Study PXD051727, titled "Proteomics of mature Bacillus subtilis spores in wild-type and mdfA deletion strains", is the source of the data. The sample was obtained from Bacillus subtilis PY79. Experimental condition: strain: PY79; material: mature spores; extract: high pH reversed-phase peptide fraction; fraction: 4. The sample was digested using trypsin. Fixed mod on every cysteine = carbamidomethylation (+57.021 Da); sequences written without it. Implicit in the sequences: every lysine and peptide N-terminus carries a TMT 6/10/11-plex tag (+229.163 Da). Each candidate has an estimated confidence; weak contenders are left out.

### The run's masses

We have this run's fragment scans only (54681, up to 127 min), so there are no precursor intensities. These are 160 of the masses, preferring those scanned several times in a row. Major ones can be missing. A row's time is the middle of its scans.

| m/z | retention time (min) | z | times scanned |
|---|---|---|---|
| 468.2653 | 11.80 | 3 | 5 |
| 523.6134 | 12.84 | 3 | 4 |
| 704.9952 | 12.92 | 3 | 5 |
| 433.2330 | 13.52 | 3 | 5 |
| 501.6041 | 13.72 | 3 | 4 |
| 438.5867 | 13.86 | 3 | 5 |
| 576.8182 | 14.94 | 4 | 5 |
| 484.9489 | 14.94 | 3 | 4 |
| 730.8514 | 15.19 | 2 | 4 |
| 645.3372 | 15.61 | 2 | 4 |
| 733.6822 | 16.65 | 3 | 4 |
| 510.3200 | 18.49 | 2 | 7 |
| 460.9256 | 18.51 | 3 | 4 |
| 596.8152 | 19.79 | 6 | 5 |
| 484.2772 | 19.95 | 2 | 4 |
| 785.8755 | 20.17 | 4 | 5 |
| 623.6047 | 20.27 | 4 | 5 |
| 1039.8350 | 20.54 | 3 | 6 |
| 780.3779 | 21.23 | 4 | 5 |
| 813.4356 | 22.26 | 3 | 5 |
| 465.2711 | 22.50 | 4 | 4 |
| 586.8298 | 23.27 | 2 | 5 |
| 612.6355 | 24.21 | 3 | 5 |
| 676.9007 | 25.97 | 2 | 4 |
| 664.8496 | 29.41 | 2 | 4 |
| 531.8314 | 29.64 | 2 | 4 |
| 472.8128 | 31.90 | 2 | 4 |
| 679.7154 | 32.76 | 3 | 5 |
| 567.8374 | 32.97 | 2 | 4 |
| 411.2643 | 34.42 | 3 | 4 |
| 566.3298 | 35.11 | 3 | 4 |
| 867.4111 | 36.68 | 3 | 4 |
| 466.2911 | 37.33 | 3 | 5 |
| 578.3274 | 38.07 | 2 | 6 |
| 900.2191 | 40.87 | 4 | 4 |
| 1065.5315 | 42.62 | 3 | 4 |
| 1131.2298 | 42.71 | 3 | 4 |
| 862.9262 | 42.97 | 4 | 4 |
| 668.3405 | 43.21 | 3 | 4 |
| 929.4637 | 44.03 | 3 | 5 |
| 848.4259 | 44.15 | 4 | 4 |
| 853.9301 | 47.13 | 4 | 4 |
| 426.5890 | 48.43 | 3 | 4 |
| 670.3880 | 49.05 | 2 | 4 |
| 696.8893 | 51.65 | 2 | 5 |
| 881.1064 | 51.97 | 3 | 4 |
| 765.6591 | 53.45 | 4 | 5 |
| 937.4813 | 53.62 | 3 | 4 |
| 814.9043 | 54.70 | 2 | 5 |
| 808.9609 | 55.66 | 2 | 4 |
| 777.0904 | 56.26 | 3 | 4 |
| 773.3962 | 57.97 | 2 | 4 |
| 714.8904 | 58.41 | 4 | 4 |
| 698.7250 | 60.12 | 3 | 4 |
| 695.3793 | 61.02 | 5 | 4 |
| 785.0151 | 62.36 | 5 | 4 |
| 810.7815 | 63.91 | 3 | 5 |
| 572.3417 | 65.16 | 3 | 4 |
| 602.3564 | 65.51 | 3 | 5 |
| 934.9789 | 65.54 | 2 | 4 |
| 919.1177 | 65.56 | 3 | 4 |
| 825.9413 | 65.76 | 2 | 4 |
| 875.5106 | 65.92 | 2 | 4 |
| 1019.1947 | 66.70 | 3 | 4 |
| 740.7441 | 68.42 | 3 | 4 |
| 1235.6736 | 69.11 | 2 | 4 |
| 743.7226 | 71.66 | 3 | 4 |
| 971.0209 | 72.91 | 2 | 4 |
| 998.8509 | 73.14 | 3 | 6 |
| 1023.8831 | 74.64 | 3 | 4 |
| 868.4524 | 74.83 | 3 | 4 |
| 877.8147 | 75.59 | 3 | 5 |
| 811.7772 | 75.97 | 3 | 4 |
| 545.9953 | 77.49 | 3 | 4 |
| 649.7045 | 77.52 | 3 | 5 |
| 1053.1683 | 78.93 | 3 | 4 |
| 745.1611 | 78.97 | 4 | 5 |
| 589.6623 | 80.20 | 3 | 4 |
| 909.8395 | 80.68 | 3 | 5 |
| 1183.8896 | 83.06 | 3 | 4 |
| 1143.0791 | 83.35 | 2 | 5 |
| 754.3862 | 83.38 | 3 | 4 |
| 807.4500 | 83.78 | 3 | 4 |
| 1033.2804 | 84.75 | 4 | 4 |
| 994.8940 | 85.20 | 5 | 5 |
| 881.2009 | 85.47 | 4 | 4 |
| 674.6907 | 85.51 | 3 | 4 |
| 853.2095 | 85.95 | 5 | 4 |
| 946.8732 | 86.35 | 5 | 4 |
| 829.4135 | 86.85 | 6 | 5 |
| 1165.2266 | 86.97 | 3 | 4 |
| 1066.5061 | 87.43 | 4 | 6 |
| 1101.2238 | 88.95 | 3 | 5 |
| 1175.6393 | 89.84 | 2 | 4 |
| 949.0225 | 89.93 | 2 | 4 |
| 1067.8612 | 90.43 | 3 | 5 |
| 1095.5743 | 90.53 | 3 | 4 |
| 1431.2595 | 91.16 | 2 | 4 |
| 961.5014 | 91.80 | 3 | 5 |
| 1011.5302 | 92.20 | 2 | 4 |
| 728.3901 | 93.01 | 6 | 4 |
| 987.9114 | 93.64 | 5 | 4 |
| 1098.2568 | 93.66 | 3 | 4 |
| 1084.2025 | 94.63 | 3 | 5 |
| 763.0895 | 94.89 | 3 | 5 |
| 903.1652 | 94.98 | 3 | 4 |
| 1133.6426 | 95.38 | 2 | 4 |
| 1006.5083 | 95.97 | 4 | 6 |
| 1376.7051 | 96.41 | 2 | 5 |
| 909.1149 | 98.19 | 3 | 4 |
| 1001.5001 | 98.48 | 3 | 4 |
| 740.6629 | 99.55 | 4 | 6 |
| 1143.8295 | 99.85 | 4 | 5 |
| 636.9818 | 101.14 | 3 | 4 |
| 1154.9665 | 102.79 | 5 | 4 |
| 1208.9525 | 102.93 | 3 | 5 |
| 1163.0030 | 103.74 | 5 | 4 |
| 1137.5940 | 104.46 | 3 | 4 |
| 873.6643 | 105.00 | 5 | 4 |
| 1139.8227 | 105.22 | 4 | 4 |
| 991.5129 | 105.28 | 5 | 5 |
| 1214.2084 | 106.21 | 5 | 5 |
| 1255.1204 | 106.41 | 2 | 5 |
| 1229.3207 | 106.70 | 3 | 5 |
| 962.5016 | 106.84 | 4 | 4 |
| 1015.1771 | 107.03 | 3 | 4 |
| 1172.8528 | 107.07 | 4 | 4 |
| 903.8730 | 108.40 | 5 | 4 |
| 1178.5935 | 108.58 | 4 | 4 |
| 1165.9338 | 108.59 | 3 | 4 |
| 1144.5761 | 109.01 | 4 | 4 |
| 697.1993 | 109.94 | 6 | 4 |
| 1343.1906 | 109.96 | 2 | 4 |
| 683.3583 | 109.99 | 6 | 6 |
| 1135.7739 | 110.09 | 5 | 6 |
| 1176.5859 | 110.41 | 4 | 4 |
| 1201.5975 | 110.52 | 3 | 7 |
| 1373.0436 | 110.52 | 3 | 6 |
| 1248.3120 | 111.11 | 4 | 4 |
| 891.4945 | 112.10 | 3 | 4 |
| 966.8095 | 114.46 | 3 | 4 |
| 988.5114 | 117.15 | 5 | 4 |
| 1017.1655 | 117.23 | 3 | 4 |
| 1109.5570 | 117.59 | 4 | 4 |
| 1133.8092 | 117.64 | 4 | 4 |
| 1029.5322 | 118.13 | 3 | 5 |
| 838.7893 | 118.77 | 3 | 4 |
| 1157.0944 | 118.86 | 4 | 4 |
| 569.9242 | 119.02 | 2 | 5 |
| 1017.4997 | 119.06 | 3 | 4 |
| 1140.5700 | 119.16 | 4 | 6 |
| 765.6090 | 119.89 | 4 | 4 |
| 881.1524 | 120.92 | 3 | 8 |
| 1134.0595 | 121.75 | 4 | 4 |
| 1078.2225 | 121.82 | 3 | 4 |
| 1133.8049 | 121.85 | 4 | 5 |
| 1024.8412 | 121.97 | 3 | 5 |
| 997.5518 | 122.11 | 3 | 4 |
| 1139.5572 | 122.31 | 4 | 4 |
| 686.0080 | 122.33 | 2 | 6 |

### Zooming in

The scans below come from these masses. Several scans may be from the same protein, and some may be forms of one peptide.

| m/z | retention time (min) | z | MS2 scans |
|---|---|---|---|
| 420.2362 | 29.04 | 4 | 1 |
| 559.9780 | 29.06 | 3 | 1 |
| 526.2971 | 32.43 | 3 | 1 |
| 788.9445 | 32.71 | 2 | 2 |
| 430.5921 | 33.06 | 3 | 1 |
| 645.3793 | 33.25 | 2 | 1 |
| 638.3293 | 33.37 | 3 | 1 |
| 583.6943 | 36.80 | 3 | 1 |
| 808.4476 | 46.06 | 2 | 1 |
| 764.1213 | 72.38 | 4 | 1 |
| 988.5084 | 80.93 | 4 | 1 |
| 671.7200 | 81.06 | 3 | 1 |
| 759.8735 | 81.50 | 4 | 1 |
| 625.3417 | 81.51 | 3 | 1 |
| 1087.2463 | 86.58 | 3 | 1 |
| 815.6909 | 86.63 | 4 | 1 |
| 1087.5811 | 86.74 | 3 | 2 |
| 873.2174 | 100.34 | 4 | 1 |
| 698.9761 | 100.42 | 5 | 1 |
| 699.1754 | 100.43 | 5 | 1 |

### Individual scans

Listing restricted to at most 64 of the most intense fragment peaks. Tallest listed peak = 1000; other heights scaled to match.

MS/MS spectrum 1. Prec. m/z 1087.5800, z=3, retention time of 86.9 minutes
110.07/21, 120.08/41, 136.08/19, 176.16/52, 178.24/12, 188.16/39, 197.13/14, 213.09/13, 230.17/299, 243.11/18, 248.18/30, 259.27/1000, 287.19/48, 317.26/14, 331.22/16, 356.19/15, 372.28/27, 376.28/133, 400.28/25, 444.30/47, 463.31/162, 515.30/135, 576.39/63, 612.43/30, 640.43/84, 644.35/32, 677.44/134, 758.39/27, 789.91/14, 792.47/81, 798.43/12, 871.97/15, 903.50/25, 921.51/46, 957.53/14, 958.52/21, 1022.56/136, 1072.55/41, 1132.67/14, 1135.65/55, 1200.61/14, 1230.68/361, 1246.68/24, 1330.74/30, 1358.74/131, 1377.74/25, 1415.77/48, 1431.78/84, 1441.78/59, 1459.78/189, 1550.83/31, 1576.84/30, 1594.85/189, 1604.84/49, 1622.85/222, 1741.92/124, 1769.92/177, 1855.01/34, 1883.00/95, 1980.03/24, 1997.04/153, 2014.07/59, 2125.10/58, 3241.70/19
Peaks accounted for:
y1: 376.28
y2: 463.31
y3: 576.39
y4: 677.44
y5: 792.47
y6: 921.51
y7: 1022.56
y8: 1135.65
y10: 1377.74
b1: 287.19
b2: 400.28
b3: 515.30
b4: 644.35
b5: 758.39
b7: 1230.68
b8: 1358.74
b9: 1459.78
b10: 1622.85
b11: 1769.92
b12: 1883.00
b13: 1997.04
b14: 2125.10
y6-H2O: 903.50
y9-NH3: 1246.68
b9-H2O: 1441.78
b10-H2O: 1604.84
b13-NH3: 1980.03
a2: 372.28
a8: 1330.74
a9: 1431.78
a10: 1594.85
a11: 1741.92
a12: 1855.01
NQ internal: 243.11
LNQ internal: 356.19
imm(F): 120.08
imm(Y): 136.08
cleaved tag: 230.17
ID: GIDENKDQTYFLNQLTEDTLSK as its M+1 isotope
Assignment confidence: very high, 99%

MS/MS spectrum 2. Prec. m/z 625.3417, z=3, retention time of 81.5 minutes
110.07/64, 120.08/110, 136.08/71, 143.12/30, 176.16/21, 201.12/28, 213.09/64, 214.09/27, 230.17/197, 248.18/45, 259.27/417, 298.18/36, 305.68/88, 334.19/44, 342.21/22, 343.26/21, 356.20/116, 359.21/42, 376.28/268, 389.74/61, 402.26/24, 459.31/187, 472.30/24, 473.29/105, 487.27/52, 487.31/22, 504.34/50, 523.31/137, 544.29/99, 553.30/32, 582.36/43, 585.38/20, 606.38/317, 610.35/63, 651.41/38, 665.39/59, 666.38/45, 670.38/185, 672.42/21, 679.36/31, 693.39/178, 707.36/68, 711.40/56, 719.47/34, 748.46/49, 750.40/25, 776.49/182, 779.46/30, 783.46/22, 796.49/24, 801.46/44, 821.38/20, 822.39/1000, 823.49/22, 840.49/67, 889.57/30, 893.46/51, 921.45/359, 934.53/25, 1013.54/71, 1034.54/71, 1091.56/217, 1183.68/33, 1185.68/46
Peaks accounted for:
y1: 376.28
y2: 523.31
y3: 670.38
y5: 840.49
b1: 359.21
b2: 487.27
b3: 544.29
b4: 707.36
b5: 822.39
b6: 921.45
b7: 1034.54
b8: 1091.56
y2-CH4SO: 459.31
y3-CH4SO: 606.38
y4-CH4SO: 719.47
y5-CH4SO: 776.49
y6-CH4SO: 889.57
a4: 679.36
a6: 893.46
imm(F): 120.08
imm(Y): 136.08
cleaved tag: 230.17
ID: EQGYDVIGIFM(+15.99)K
Assignment confidence: very high, 99%
Likely also present: IELSEPDLPFQK, 3+, precursor 625.36. Ions: b2 472.30, y2 504.34, b3 585.38, y3 651.41, b4 672.42, y4 748.46, b5 801.46, b7 1013.54

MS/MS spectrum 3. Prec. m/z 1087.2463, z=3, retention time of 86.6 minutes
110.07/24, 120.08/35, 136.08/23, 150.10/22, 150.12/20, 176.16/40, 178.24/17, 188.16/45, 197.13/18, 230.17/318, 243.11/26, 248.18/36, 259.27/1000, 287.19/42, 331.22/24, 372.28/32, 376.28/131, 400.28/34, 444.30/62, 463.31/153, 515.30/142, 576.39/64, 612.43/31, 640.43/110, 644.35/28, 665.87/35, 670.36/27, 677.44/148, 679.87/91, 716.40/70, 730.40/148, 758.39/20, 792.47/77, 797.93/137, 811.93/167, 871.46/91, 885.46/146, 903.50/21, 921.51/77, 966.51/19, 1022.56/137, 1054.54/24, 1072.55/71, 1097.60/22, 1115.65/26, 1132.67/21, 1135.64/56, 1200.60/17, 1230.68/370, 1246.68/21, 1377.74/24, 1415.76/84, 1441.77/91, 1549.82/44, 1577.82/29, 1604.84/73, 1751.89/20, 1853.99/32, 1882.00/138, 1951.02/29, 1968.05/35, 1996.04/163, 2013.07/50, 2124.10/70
Peaks accounted for:
y1: 376.28
y2: 463.31
y3: 576.39
y4: 677.44
y5: 792.47
y6: 921.51
y7: 1022.56
y8: 1135.64
y10: 1377.74
b1: 287.19
b2: 400.28
b3: 515.30
b4: 644.35
b5: 758.39
b6: 1115.65
b7: 1230.68
b8^2+: 679.87
b9^2+: 730.40
b10^2+: 811.93
b11^2+: 885.46
y6-H2O: 903.50
y9-NH3: 1246.68
b9-H2O: 1441.77
b10-H2O: 1604.84
b14-NH3^2+: 1054.54
a2: 372.28
NQ internal: 243.11
imm(F): 120.08
imm(Y): 136.08
cleaved tag: 230.17
ID: GIDENKDQTYFLNQLTEDTLSK
Assignment confidence: very high, 99%

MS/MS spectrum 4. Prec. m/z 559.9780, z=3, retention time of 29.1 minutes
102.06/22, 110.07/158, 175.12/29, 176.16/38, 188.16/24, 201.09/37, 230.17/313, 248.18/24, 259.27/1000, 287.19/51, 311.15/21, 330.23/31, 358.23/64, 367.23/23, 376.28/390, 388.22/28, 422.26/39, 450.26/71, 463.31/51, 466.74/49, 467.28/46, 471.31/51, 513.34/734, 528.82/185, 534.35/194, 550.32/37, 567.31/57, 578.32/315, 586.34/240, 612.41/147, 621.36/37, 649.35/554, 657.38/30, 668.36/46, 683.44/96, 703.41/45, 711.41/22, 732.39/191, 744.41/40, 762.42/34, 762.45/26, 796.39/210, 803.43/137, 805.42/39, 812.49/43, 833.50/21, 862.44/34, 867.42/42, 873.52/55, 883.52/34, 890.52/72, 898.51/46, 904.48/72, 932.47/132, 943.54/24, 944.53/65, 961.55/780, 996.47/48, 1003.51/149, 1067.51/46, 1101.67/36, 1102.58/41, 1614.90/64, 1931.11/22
Peaks accounted for:
y1: 175.12
y6: 703.41
y8: 873.52
b1: 367.23
b3: 567.31
b4: 668.36
b5: 805.42
b6: 862.44
imm(E): 102.06
imm(H): 110.07
cleaved tag: 230.17
ID: HAETHGITITVNR
Assignment confidence: high, 90%
Likely also present: GALDASK, 2+, precursor 560.34. Ions: b2 358.23, y1 376.28, y2 463.31, b3 471.31, y3 534.35, b4 586.34, b5 657.38, b6 744.41, y6 833.50

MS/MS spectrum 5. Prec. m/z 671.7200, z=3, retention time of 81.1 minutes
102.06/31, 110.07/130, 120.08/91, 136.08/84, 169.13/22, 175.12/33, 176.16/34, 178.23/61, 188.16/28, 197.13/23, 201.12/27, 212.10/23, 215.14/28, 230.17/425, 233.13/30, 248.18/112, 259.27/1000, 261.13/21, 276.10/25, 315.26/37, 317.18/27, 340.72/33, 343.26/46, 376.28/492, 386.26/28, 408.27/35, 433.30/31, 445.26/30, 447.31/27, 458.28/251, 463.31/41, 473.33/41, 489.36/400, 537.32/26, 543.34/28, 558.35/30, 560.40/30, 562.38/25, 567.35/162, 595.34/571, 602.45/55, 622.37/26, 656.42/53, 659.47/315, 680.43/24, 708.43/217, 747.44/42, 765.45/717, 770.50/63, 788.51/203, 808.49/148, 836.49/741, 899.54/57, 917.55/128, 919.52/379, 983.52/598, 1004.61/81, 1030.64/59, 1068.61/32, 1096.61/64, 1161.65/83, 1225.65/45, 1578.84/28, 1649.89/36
Peaks accounted for:
y1: 376.28
y2: 489.36
y3: 602.45
y4: 659.47
y5: 788.51
y6: 917.55
y7: 1030.64
b1: 343.26
b2: 458.28
b3: 595.34
b4: 708.43
b5: 765.45
b6: 836.49
b7: 983.52
b8: 1096.61
b9: 1225.65
y5-H2O: 770.50
y6-H2O: 899.54
b5-H2O: 747.44
b7-CH4SO: 919.52
b9-CH4SO: 1161.65
a1: 315.26
a3: 567.35
a4: 680.43
a6: 808.49
a8: 1068.61
M(+15.99)L-CO internal: 233.13
M(+15.99)L internal: 261.13
GAM(+15.99) internal: 276.10
imm(E): 102.06
imm(H): 110.07
cleaved tag: 230.17
ID: LDHLGAM(+15.99)LEEGILK
Assignment confidence: very high, 99%

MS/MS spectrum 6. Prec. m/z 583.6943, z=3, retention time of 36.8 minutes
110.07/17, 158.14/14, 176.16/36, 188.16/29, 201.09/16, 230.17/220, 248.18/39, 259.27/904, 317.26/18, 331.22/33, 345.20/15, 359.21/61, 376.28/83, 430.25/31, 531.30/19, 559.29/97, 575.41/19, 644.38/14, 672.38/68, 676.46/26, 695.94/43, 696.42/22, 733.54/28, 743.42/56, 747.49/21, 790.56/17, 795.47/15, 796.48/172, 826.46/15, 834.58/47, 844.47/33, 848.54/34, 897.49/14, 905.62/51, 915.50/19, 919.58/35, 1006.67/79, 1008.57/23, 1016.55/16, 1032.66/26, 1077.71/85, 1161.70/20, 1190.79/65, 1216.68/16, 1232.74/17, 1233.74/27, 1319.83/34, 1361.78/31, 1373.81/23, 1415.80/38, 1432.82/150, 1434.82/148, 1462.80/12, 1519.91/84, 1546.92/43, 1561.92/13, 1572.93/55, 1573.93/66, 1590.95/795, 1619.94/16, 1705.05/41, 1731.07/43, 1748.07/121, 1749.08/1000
Peaks accounted for:
y1: 376.28
y2: 733.54
y3: 834.58
y4: 905.62
y5: 1006.67
y6: 1077.71
y7: 1190.79
y8: 1319.83
y9^2+: 695.94
b1: 359.21
b2: 430.25
b3: 559.29
b4: 672.38
b5: 743.42
b6: 844.47
b7: 915.50
b8: 1016.55
b9: 1373.81
b6-H2O: 826.46
b7-H2O: 897.49
a1: 331.22
a3: 531.30
a4: 644.38
p: 1749.08
cleaved tag: 230.17
ID: EAELATATKK
Assignment confidence: very high, 99%

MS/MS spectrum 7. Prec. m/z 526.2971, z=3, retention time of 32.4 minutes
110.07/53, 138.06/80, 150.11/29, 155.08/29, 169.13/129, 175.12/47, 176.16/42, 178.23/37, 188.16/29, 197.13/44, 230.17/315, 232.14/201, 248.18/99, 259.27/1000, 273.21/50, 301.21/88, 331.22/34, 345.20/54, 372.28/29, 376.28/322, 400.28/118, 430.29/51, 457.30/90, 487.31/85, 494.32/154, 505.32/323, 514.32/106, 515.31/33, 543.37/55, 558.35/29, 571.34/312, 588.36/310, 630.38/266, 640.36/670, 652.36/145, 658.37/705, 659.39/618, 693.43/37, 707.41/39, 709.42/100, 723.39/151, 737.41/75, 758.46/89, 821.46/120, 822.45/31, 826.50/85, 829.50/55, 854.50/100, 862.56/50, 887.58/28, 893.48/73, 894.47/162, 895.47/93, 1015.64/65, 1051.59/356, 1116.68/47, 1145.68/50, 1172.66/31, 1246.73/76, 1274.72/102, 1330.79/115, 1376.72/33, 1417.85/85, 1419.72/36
Peaks accounted for:
y1: 376.28
y2: 505.32
y3: 652.36
y4: 723.39
b1: 301.21
b2: 400.28
b3: 457.30
b4: 514.32
b5: 571.34
b6: 658.37
b8: 854.50
y2-H2O: 487.31
y3-CH4SO: 588.36
y4-CH4SO: 659.39
y5-CH4SO: 758.46
b6-H2O: 640.36
b7-H2O: 737.41
a1: 273.21
a2: 372.28
a6: 630.38
a8: 826.50
cleaved tag: 230.17
ID: AVGGGSPVAM(+15.99)EK
Assignment confidence: very high, 99%

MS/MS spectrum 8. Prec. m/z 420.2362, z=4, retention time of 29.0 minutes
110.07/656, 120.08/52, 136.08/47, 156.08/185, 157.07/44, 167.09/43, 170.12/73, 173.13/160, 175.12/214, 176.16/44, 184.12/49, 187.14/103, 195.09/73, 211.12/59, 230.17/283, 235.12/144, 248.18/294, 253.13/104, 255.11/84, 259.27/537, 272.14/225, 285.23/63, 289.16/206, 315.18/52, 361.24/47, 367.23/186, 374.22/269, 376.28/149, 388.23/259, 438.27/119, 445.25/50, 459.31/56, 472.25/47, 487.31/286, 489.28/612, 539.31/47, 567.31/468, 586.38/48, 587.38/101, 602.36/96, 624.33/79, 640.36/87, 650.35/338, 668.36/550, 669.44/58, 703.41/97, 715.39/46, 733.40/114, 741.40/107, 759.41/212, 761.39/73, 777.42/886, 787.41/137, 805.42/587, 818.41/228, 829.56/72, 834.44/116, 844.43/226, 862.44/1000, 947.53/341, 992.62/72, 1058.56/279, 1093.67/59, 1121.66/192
Same neutral mass as scan 4, at another charge and at about the same time. The peaks in common include that scan's b1, b3, b4, b5, b6, y1 and y6.
Peaks accounted for:
y1: 175.12
y2: 289.16
y3: 388.23
y4: 489.28
y5: 602.36
y6: 703.41
b1: 367.23
b1^2+: 184.12
b2: 438.27
b3: 567.31
b4: 668.36
b5: 805.42
b6: 862.44
y2-NH3: 272.14
y4-NH3: 472.25
b4-H2O: 650.35
b5-H2O: 787.41
b6-H2O: 844.43
b8-H2O: 1058.56
a3: 539.31
a4: 640.36
a5: 777.42
a6: 834.44
HG-CO internal: 167.09
HG internal: 195.09
imm(H): 110.07
cleaved tag: 230.17
ID: HAETHGITITVNR
Assignment confidence: very high, 99%

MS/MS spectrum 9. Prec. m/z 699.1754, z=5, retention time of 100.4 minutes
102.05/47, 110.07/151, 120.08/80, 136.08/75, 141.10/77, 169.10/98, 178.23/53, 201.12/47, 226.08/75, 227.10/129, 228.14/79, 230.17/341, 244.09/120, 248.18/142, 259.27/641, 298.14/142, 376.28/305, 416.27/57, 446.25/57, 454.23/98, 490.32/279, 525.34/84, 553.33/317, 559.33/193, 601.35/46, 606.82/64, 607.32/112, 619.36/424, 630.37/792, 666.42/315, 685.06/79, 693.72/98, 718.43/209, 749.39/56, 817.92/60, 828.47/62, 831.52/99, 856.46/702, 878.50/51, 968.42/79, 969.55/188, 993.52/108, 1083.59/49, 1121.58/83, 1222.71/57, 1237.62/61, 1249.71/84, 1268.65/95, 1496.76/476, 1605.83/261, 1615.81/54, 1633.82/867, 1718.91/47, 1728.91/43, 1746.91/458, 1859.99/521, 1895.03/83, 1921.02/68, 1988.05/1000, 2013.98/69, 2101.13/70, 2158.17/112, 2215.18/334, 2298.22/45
Peaks accounted for:
y1: 376.28
y2: 490.32
y3: 619.36
y4: 718.43
y5: 831.52
b2: 416.27
b3: 553.33
b4: 666.42
b6: 878.50
b7: 993.52
b8: 1121.58
b9: 1268.65
b11: 1496.76
b12: 1633.82
b13: 1746.91
b14: 1859.99
b15: 1988.05
b16: 2101.13
b17: 2158.17
b18: 2215.18
y3-H2O: 601.35
b12-H2O: 1615.81
b13-H2O: 1728.91
b19-CH4SO: 2298.22
a3: 525.34
a12: 1605.83
a13: 1718.91
PA-CO internal: 141.10
PA internal: 169.10
LGG internal: 228.14
DQ internal: 244.09
PAE internal: 298.14
imm(E): 102.05
imm(H): 110.07
imm(F): 120.08
cleaved tag: 230.17
ID: VSHLPDDQFLDHIIQLGGM(+15.99)PAELVENK as its M+2 isotope
Assignment confidence: very high, 98%

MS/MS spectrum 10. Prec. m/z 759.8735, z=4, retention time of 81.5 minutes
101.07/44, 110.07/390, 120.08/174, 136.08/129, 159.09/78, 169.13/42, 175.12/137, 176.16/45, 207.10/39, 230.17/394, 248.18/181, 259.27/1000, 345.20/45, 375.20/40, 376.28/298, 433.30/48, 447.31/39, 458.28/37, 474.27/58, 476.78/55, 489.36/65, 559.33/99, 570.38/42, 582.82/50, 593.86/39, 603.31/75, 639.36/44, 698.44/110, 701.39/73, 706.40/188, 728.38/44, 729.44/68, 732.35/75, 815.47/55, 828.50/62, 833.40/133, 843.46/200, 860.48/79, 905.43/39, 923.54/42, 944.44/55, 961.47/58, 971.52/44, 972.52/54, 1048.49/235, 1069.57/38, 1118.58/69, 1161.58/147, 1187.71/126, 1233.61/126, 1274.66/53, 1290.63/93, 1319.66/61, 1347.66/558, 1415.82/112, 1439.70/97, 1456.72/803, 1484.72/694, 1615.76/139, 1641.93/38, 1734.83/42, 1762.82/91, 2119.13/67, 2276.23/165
Peaks accounted for:
y1: 175.12
y3: 375.20
y4: 474.27
y5: 603.31
y6: 732.35
y7: 833.40
y8: 961.47
y9: 1048.49
y10: 1161.58
y11: 1274.66
b1: 345.20
b2: 458.28
b3: 559.33
b4: 706.40
b5: 843.46
b6: 971.52
b7: 1118.58
b8: 1233.61
b9: 1290.63
b10: 1347.66
b11: 1484.72
b12: 1615.76
b13: 1762.82
y8-NH3: 944.44
a10: 1319.66
a11: 1456.72
a13: 1734.83
imm(Q): 101.07
imm(H): 110.07
imm(F): 120.08
cleaved tag: 230.17
ID: DITFHQFDGGHMFLLSQTEEVAER
Assignment confidence: very high, 99%

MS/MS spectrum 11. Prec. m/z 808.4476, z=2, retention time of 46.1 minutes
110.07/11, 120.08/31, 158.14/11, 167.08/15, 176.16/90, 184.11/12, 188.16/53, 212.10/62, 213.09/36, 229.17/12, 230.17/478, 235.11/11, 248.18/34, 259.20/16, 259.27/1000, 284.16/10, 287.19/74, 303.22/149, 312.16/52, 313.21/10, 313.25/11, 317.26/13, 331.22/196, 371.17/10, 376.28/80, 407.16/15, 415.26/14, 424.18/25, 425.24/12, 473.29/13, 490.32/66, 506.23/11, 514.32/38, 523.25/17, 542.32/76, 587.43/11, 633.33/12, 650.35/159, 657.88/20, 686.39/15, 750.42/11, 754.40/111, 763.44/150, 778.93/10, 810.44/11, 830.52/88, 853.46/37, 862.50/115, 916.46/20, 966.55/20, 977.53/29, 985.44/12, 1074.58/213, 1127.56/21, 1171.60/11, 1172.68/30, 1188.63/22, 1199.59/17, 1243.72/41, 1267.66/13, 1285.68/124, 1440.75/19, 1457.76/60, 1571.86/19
Peaks accounted for:
y1: 376.28
y2: 490.32
y3: 650.35
y4: 763.44
y5: 862.50
y6: 977.53
y7: 1074.58
y8: 1188.63
y9: 1285.68
b1: 331.22
b3: 542.32
b5: 754.40
b6: 853.46
b7: 966.55
y2-NH3: 473.29
y3-NH3: 633.33
y8-NH3: 1171.60
y9-H2O: 1267.66
a1: 303.22
a3: 514.32
PDV internal: 312.16
PNPD internal: 424.18
PDVL internal: 425.24
PNPDV internal: 523.25
cleaved tag: 230.17
ID: TPNPDVLCNK
Assignment confidence: very high, 99%

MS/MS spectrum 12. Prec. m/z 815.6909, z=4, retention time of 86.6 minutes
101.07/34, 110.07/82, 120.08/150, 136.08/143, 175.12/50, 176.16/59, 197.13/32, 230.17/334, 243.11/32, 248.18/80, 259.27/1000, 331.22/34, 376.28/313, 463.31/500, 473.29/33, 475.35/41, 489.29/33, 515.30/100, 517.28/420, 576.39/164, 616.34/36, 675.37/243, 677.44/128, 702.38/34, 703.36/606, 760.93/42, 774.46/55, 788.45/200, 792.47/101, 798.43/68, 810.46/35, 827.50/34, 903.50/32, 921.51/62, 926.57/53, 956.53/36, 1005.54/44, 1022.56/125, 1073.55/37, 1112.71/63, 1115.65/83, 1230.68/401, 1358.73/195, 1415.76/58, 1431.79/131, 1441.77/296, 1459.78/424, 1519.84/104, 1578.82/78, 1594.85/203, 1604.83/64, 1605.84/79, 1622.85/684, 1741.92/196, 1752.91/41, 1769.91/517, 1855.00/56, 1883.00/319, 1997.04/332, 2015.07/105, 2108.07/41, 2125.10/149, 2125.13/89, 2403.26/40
Same neutral mass as scan 3, in a different charge state and at about the same time. Recurring here: that scan's b7, y1, y2, y3, y4, y5, y6 and y7.
Peaks accounted for:
y1: 376.28
y2: 463.31
y3: 576.39
y4: 677.44
y5: 792.47
y6: 921.51
y7: 1022.56
b3: 515.30
b6: 1115.65
b7: 1230.68
b8: 1358.73
b9: 1459.78
b10: 1622.85
b11: 1769.91
b12: 1883.00
b13: 1997.04
b14: 2125.10
y5-H2O: 774.46
y6-H2O: 903.50
b9-H2O: 1441.77
b10-H2O: 1604.83
b14-NH3: 2108.07
a9: 1431.79
a10: 1594.85
a11: 1741.92
a12: 1855.00
NQ internal: 243.11
KD internal: 473.29
imm(Q): 101.07
imm(F): 120.08
imm(Y): 136.08
cleaved tag: 230.17
b10-H2O isotope: 1605.84
ID: GIDENKDQTYFLNQLTEDTLSK
Assignment confidence: very high, 99%
Likely also present: LKLPSDEYDVPLLITDR, 3+, precursor 815.81. Ions: y1 175.12, y7 827.50, y8 926.57, b6 1112.71, b9 1519.84

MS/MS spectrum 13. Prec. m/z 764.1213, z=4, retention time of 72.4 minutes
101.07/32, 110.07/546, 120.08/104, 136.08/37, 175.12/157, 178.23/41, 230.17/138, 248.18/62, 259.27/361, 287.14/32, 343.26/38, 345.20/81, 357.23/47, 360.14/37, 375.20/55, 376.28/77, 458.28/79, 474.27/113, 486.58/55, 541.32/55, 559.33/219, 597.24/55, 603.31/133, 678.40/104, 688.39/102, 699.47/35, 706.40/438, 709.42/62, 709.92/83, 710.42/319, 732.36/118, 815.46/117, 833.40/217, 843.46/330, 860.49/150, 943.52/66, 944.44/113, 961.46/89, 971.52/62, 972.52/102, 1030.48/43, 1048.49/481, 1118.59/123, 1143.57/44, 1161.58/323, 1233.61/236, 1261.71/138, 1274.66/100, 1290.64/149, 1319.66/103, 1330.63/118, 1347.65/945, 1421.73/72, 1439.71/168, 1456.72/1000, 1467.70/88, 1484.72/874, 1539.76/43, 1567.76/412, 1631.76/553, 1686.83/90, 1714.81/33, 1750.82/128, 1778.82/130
Peaks accounted for:
y1: 175.12
y3: 375.20
y4: 474.27
y5: 603.31
y6: 732.36
y7: 833.40
y8: 961.46
y9: 1048.49
y10: 1161.58
y11: 1274.66
y12: 1421.73
b1: 345.20
b2: 458.28
b3: 559.33
b4: 706.40
b5: 843.46
b6: 971.52
b7: 1118.59
b8: 1233.61
b9: 1290.64
b10: 1347.65
b11: 1484.72
b12: 1631.76
b13: 1778.82
y2-NH3: 287.14
y8-NH3: 944.44
y9-H2O: 1030.48
y10-H2O: 1143.57
b3-H2O: 541.32
b4-H2O: 688.39
b10-NH3: 1330.63
b11-NH3: 1467.70
b12-CH4SO: 1567.76
b13-CH4SO: 1714.81
a4: 678.40
a5: 815.46
a6: 943.52
a10: 1319.66
a11: 1456.72
a13: 1750.82
TEE internal: 360.14
imm(Q): 101.07
imm(H): 110.07
imm(F): 120.08
cleaved tag: 230.17
b6 isotope: 972.52
ID: DITFHQFDGGHM(+15.99)FLLSQTEEVAER as its M+1 isotope
Assignment confidence: very high, 99%

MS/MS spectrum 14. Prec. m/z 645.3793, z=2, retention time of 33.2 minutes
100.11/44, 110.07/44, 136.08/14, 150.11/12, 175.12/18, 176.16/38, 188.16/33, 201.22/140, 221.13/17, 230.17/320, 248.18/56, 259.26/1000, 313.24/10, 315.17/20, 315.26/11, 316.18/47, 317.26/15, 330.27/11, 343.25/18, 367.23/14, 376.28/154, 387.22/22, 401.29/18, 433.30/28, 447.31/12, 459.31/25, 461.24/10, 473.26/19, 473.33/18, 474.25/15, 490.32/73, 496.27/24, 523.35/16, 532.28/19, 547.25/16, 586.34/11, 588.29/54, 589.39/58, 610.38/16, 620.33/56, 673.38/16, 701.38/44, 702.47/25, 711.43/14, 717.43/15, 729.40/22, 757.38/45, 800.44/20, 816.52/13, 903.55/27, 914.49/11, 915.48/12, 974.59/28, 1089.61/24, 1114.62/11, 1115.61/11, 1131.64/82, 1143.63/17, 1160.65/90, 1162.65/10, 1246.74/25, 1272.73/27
Peaks accounted for:
y1: 376.28
y2: 447.31
b1: 367.23
b2: 496.27
b6: 914.49
imm(H): 110.07
cleaved tag: 230.17
ID: HEVTFAK
Assignment confidence: high, 90%

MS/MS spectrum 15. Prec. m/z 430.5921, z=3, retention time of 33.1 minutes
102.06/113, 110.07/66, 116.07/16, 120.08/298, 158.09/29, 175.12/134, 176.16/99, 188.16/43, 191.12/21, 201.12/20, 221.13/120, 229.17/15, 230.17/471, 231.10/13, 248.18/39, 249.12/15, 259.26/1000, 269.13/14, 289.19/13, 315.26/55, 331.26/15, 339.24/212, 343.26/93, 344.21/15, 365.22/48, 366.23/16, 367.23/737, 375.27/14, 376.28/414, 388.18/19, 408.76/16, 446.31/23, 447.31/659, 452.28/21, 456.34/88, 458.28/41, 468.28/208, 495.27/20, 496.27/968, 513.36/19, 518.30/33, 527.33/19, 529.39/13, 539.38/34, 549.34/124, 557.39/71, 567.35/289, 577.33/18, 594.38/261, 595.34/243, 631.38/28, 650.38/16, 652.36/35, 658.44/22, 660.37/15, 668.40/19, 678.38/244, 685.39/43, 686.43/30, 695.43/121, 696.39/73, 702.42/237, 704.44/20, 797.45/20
The same neutral mass as scan 14, at another charge and at about the same time. Recurring here: scan 14's b1, b2, y1 and y2.
Peaks accounted for:
y1: 376.28
y2: 447.31
y3: 594.38
y4: 695.43
b1: 367.23
b2: 496.27
b3: 595.34
b4: 696.39
b3-H2O: 577.33
b4-H2O: 678.38
a1: 339.24
a2: 468.28
a3: 567.35
a4: 668.40
VT internal: 201.12
TF-CO internal: 221.13
TF internal: 249.12
imm(E): 102.06
imm(H): 110.07
imm(F): 120.08
cleaved tag: 230.17
ID: HEVTFAK
Assignment confidence: very high, 99%

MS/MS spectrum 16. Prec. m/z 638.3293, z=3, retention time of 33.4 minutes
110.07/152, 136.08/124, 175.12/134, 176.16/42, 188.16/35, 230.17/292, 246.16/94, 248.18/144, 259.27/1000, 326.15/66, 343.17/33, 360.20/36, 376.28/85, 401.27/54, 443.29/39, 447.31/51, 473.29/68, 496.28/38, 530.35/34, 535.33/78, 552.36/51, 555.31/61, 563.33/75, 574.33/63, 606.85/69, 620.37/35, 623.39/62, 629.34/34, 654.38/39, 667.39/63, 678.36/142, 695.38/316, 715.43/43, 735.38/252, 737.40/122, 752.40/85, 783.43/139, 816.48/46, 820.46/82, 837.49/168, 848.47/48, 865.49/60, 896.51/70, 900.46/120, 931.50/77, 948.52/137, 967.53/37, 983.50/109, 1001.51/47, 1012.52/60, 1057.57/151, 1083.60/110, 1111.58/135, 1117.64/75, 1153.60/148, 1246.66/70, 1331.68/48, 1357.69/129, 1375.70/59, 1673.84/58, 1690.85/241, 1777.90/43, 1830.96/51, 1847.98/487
Peaks accounted for:
y1: 175.12
y3: 360.20
y4: 473.29
y5: 574.33
y6: 737.40
y7: 900.46
b2: 443.29
b4: 695.38
b5: 752.40
b6: 865.49
b7: 1012.52
y3-NH3: 343.17
y8-CH4SO: 983.50
y10-CH4SO: 1153.60
b3-NH3: 563.33
b4-NH3: 678.36
b5-NH3: 735.38
b6-NH3: 848.47
b7-CH4SO: 948.52
b8-CH4SO: 1111.58
b10-CH4SO: 1375.70
a3: 552.36
a4: 667.39
a6: 837.49
imm(H): 110.07
imm(Y): 136.08
cleaved tag: 230.17
ID: GRHDGLM(+15.99)YYTIGQR as its M+1 isotope
Assignment confidence: very high, 99%

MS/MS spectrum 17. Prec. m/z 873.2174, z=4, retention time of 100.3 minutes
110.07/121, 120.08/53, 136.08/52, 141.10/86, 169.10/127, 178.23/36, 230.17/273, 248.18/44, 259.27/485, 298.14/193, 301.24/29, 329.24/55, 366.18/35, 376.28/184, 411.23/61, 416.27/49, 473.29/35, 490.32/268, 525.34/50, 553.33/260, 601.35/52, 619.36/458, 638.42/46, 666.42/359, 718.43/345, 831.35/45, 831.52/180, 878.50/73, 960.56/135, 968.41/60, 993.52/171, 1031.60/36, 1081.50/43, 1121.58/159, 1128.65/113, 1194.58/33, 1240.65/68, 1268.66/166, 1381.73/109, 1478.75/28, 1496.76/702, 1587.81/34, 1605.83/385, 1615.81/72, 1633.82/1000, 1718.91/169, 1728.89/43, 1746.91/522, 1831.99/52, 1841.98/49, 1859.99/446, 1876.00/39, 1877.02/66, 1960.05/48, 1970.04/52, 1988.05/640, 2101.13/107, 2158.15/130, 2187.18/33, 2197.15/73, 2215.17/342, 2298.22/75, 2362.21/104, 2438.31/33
Peaks accounted for:
y1: 376.28
y2: 490.32
y3: 619.36
y4: 718.43
y5: 831.52
y6: 960.56
y7: 1031.60
y8: 1128.65
b1: 329.24
b2: 416.27
b3: 553.33
b4: 666.42
b6: 878.50
b7: 993.52
b8: 1121.58
b9: 1268.66
b10: 1381.73
b11: 1496.76
b12: 1633.82
b13: 1746.91
b14: 1859.99
b15: 1988.05
b16: 2101.13
b17: 2158.15
b18: 2215.17
b19: 2362.21
y2-NH3: 473.29
y3-H2O: 601.35
y20-NH3^2+: 1240.65
b11-H2O: 1478.75
b12-H2O: 1615.81
b13-H2O: 1728.89
b14-H2O: 1841.98
b15-H2O: 1970.04
b19-CH4SO: 2298.22
a1: 301.24
a3: 525.34
a4: 638.42
a12: 1605.83
a13: 1718.91
a14: 1831.99
a15: 1960.05
a18: 2187.18
PA-CO internal: 141.10
PA internal: 169.10
PAE internal: 298.14
LDH internal: 366.18
PAEL internal: 411.23
imm(H): 110.07
imm(F): 120.08
cleaved tag: 230.17
ID: VSHLPDDQFLDHIIQLGGM(+15.99)PAELVENK
Assignment confidence: very high, 99%

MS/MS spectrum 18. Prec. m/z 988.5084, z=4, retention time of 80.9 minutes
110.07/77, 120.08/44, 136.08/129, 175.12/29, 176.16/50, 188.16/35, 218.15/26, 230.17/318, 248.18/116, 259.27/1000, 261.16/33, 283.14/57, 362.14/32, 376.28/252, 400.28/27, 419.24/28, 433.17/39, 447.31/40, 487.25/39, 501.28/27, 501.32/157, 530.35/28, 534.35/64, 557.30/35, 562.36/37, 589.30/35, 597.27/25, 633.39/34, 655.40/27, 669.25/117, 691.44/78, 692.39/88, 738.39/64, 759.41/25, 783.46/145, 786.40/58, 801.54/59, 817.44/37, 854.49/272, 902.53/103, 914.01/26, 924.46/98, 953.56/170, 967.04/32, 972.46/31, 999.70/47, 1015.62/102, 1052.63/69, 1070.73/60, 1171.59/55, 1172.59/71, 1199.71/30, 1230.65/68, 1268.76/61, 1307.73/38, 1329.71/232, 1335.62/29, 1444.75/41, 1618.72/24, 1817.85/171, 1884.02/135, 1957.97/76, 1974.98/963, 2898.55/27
Peaks accounted for:
y1: 376.28
y3: 534.35
y7: 1268.76
y8^2+: 692.39
y13^2+: 914.01
y14: 1884.02
b2: 400.28
b3: 501.32
b5: 655.40
b6: 783.46
b7: 854.49
b8: 953.56
b9: 1052.63
b10: 1199.71
PGQ internal: 283.14
imm(F): 120.08
imm(Y): 136.08
cleaved tag: 230.17
ID: AVTPGQAVVFYDGEECLGGGTIDDVYKDGTK as its M+2 isotope
Assignment confidence: high, 90%

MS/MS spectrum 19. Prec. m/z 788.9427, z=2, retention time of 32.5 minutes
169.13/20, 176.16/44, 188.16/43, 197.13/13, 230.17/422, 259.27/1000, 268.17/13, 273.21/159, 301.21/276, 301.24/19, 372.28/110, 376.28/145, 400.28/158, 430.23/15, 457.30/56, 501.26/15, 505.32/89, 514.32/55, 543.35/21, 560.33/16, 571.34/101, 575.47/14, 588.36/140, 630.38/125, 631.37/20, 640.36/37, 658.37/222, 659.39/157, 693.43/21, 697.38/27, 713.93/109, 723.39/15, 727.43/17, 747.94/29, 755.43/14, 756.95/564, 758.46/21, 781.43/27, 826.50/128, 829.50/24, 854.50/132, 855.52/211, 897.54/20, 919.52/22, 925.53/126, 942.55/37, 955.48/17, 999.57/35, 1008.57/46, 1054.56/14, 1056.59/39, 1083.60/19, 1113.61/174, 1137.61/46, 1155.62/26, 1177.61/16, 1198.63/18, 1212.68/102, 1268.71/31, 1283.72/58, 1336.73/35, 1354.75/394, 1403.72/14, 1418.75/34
Same neutral mass as scan 7, at another charge and at about the same time. Shared peaks include scan 7's b3, b4, b5, b6, b8, y1, y2 and y4.
Peaks accounted for:
y1: 376.28
y2: 505.32
y4: 723.39
y6: 919.52
y10: 1177.61
b1: 301.21
b2: 400.28
b3: 457.30
b4: 514.32
b5: 571.34
b6: 658.37
b7: 755.43
b8: 854.50
b9: 925.53
y3-CH4SO: 588.36
y4-CH4SO: 659.39
y5-CH4SO: 758.46
y6-CH4SO: 855.52
y7-CH4SO: 942.55
y8-CH4SO: 999.57
y9-CH4SO: 1056.59
y10-CH4SO: 1113.61
y11-CH4SO: 1212.68
b6-H2O: 640.36
b10-CH4SO: 1008.57
b10-H2O: 1054.56
b11-CH4SO: 1137.61
a1: 273.21
a2: 372.28
a5: 543.35
a6: 630.38
a7: 727.43
a8: 826.50
a9: 897.54
p-CH4SO^2+: 756.95
PVA internal: 268.17
cleaved tag: 230.17
ID: AVGGGSPVAM(+15.99)EK
Assignment confidence: very high, 99%

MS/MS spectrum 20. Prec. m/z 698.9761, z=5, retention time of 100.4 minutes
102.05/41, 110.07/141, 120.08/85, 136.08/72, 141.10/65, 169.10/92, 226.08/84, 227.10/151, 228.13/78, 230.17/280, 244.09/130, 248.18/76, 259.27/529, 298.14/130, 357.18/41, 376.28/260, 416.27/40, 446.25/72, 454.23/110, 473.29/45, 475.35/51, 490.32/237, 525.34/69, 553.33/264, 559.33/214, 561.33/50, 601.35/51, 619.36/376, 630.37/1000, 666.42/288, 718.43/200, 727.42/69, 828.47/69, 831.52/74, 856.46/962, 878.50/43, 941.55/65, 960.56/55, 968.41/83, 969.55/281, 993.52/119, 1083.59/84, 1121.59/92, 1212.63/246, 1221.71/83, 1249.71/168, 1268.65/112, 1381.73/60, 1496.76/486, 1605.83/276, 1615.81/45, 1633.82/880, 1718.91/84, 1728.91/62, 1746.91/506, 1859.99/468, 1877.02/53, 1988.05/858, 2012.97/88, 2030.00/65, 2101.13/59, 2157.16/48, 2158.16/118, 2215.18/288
Peaks accounted for:
y1: 376.28
y2: 490.32
y3: 619.36
y4: 718.43
y5: 831.52
y6: 960.56
b2: 416.27
b3: 553.33
b4: 666.42
b6: 878.50
b7: 993.52
b8: 1121.59
b9: 1268.65
b10: 1381.73
b11: 1496.76
b12: 1633.82
b13: 1746.91
b14: 1859.99
b15: 1988.05
b16: 2101.13
b17: 2158.16
b18: 2215.18
y2-NH3: 473.29
y3-H2O: 601.35
b12-H2O: 1615.81
a3: 525.34
a12: 1605.83
a13: 1718.91
PA-CO internal: 141.10
PA internal: 169.10
LGG internal: 228.13
DQ internal: 244.09
PAE internal: 298.14
imm(E): 102.05
imm(H): 110.07
imm(F): 120.08
cleaved tag: 230.17
ID: VSHLPDDQFLDHIIQLGGM(+15.99)PAELVENK as its M+1 isotope
Assignment confidence: very high, 99%

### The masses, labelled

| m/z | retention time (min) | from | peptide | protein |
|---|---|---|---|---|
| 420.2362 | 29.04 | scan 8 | HAETHGITITVNR | gsaB |
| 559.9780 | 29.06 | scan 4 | HAETHGITITVNR | gsaB |
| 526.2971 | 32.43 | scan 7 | AVGGGSPVAM(+15.99)EK | gsaB |
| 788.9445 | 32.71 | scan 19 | AVGGGSPVAM(+15.99)EK | gsaB |
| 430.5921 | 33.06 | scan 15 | HEVTFAK | gsaB |
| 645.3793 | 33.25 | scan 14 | HEVTFAK | gsaB |
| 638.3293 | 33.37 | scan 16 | GRHDGLM(+15.99)YYTIGQR as its M+1 isotope | mnmA |
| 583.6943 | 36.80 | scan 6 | EAELATATKK | mnmA |
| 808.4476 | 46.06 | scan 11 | TPNPDVLCNK | mnmA |
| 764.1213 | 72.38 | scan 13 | DITFHQFDGGHM(+15.99)FLLSQTEEVAER as its M+1 isotope | srfAD |
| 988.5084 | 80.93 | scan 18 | AVTPGQAVVFYDGEECLGGGTIDDVYKDGTK as its M+2 isotope | mnmA |
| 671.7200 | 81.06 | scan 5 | LDHLGAM(+15.99)LEEGILK | gsaB |
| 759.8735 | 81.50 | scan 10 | DITFHQFDGGHMFLLSQTEEVAER | srfAD |
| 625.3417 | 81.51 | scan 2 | EQGYDVIGIFM(+15.99)K | mnmA |
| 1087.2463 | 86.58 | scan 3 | GIDENKDQTYFLNQLTEDTLSK | mnmA |
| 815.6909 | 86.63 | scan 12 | GIDENKDQTYFLNQLTEDTLSK | mnmA |
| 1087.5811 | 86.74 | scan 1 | GIDENKDQTYFLNQLTEDTLSK as its M+1 isotope | mnmA |
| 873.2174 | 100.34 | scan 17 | VSHLPDDQFLDHIIQLGGM(+15.99)PAELVENK | srfAD |
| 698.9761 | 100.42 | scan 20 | VSHLPDDQFLDHIIQLGGM(+15.99)PAELVENK as its M+1 isotope | srfAD |
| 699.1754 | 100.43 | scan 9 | VSHLPDDQFLDHIIQLGGM(+15.99)PAELVENK as its M+2 isotope | srfAD |

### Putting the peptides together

- Scans 1, 2, 3, 6, 11, 12, 16 and 18: 6 peptides of tRNA-specific 2-thiouridylase MnmA (mnmA, O35020). These scans cover residues 29-40, 97-106, 145-166, 185-194, 231-244 and 337-367 of its 371 residues.
- Scans 4, 5, 7, 8, 14, 15 and 19: 4 peptides of Glutamate-1-semialdehyde 2,1-aminomutase 2 (gsaB, P71084). These scans cover residues 29-40, 93-99 and 326-352 of its 429 residues.
- Scans 9, 10, 13, 17 and 20: 2 peptides of Surfactin synthase thioesterase subunit (srfAD, Q08788). These scans cover residues 124-150 and 206-229 of its 242 residues.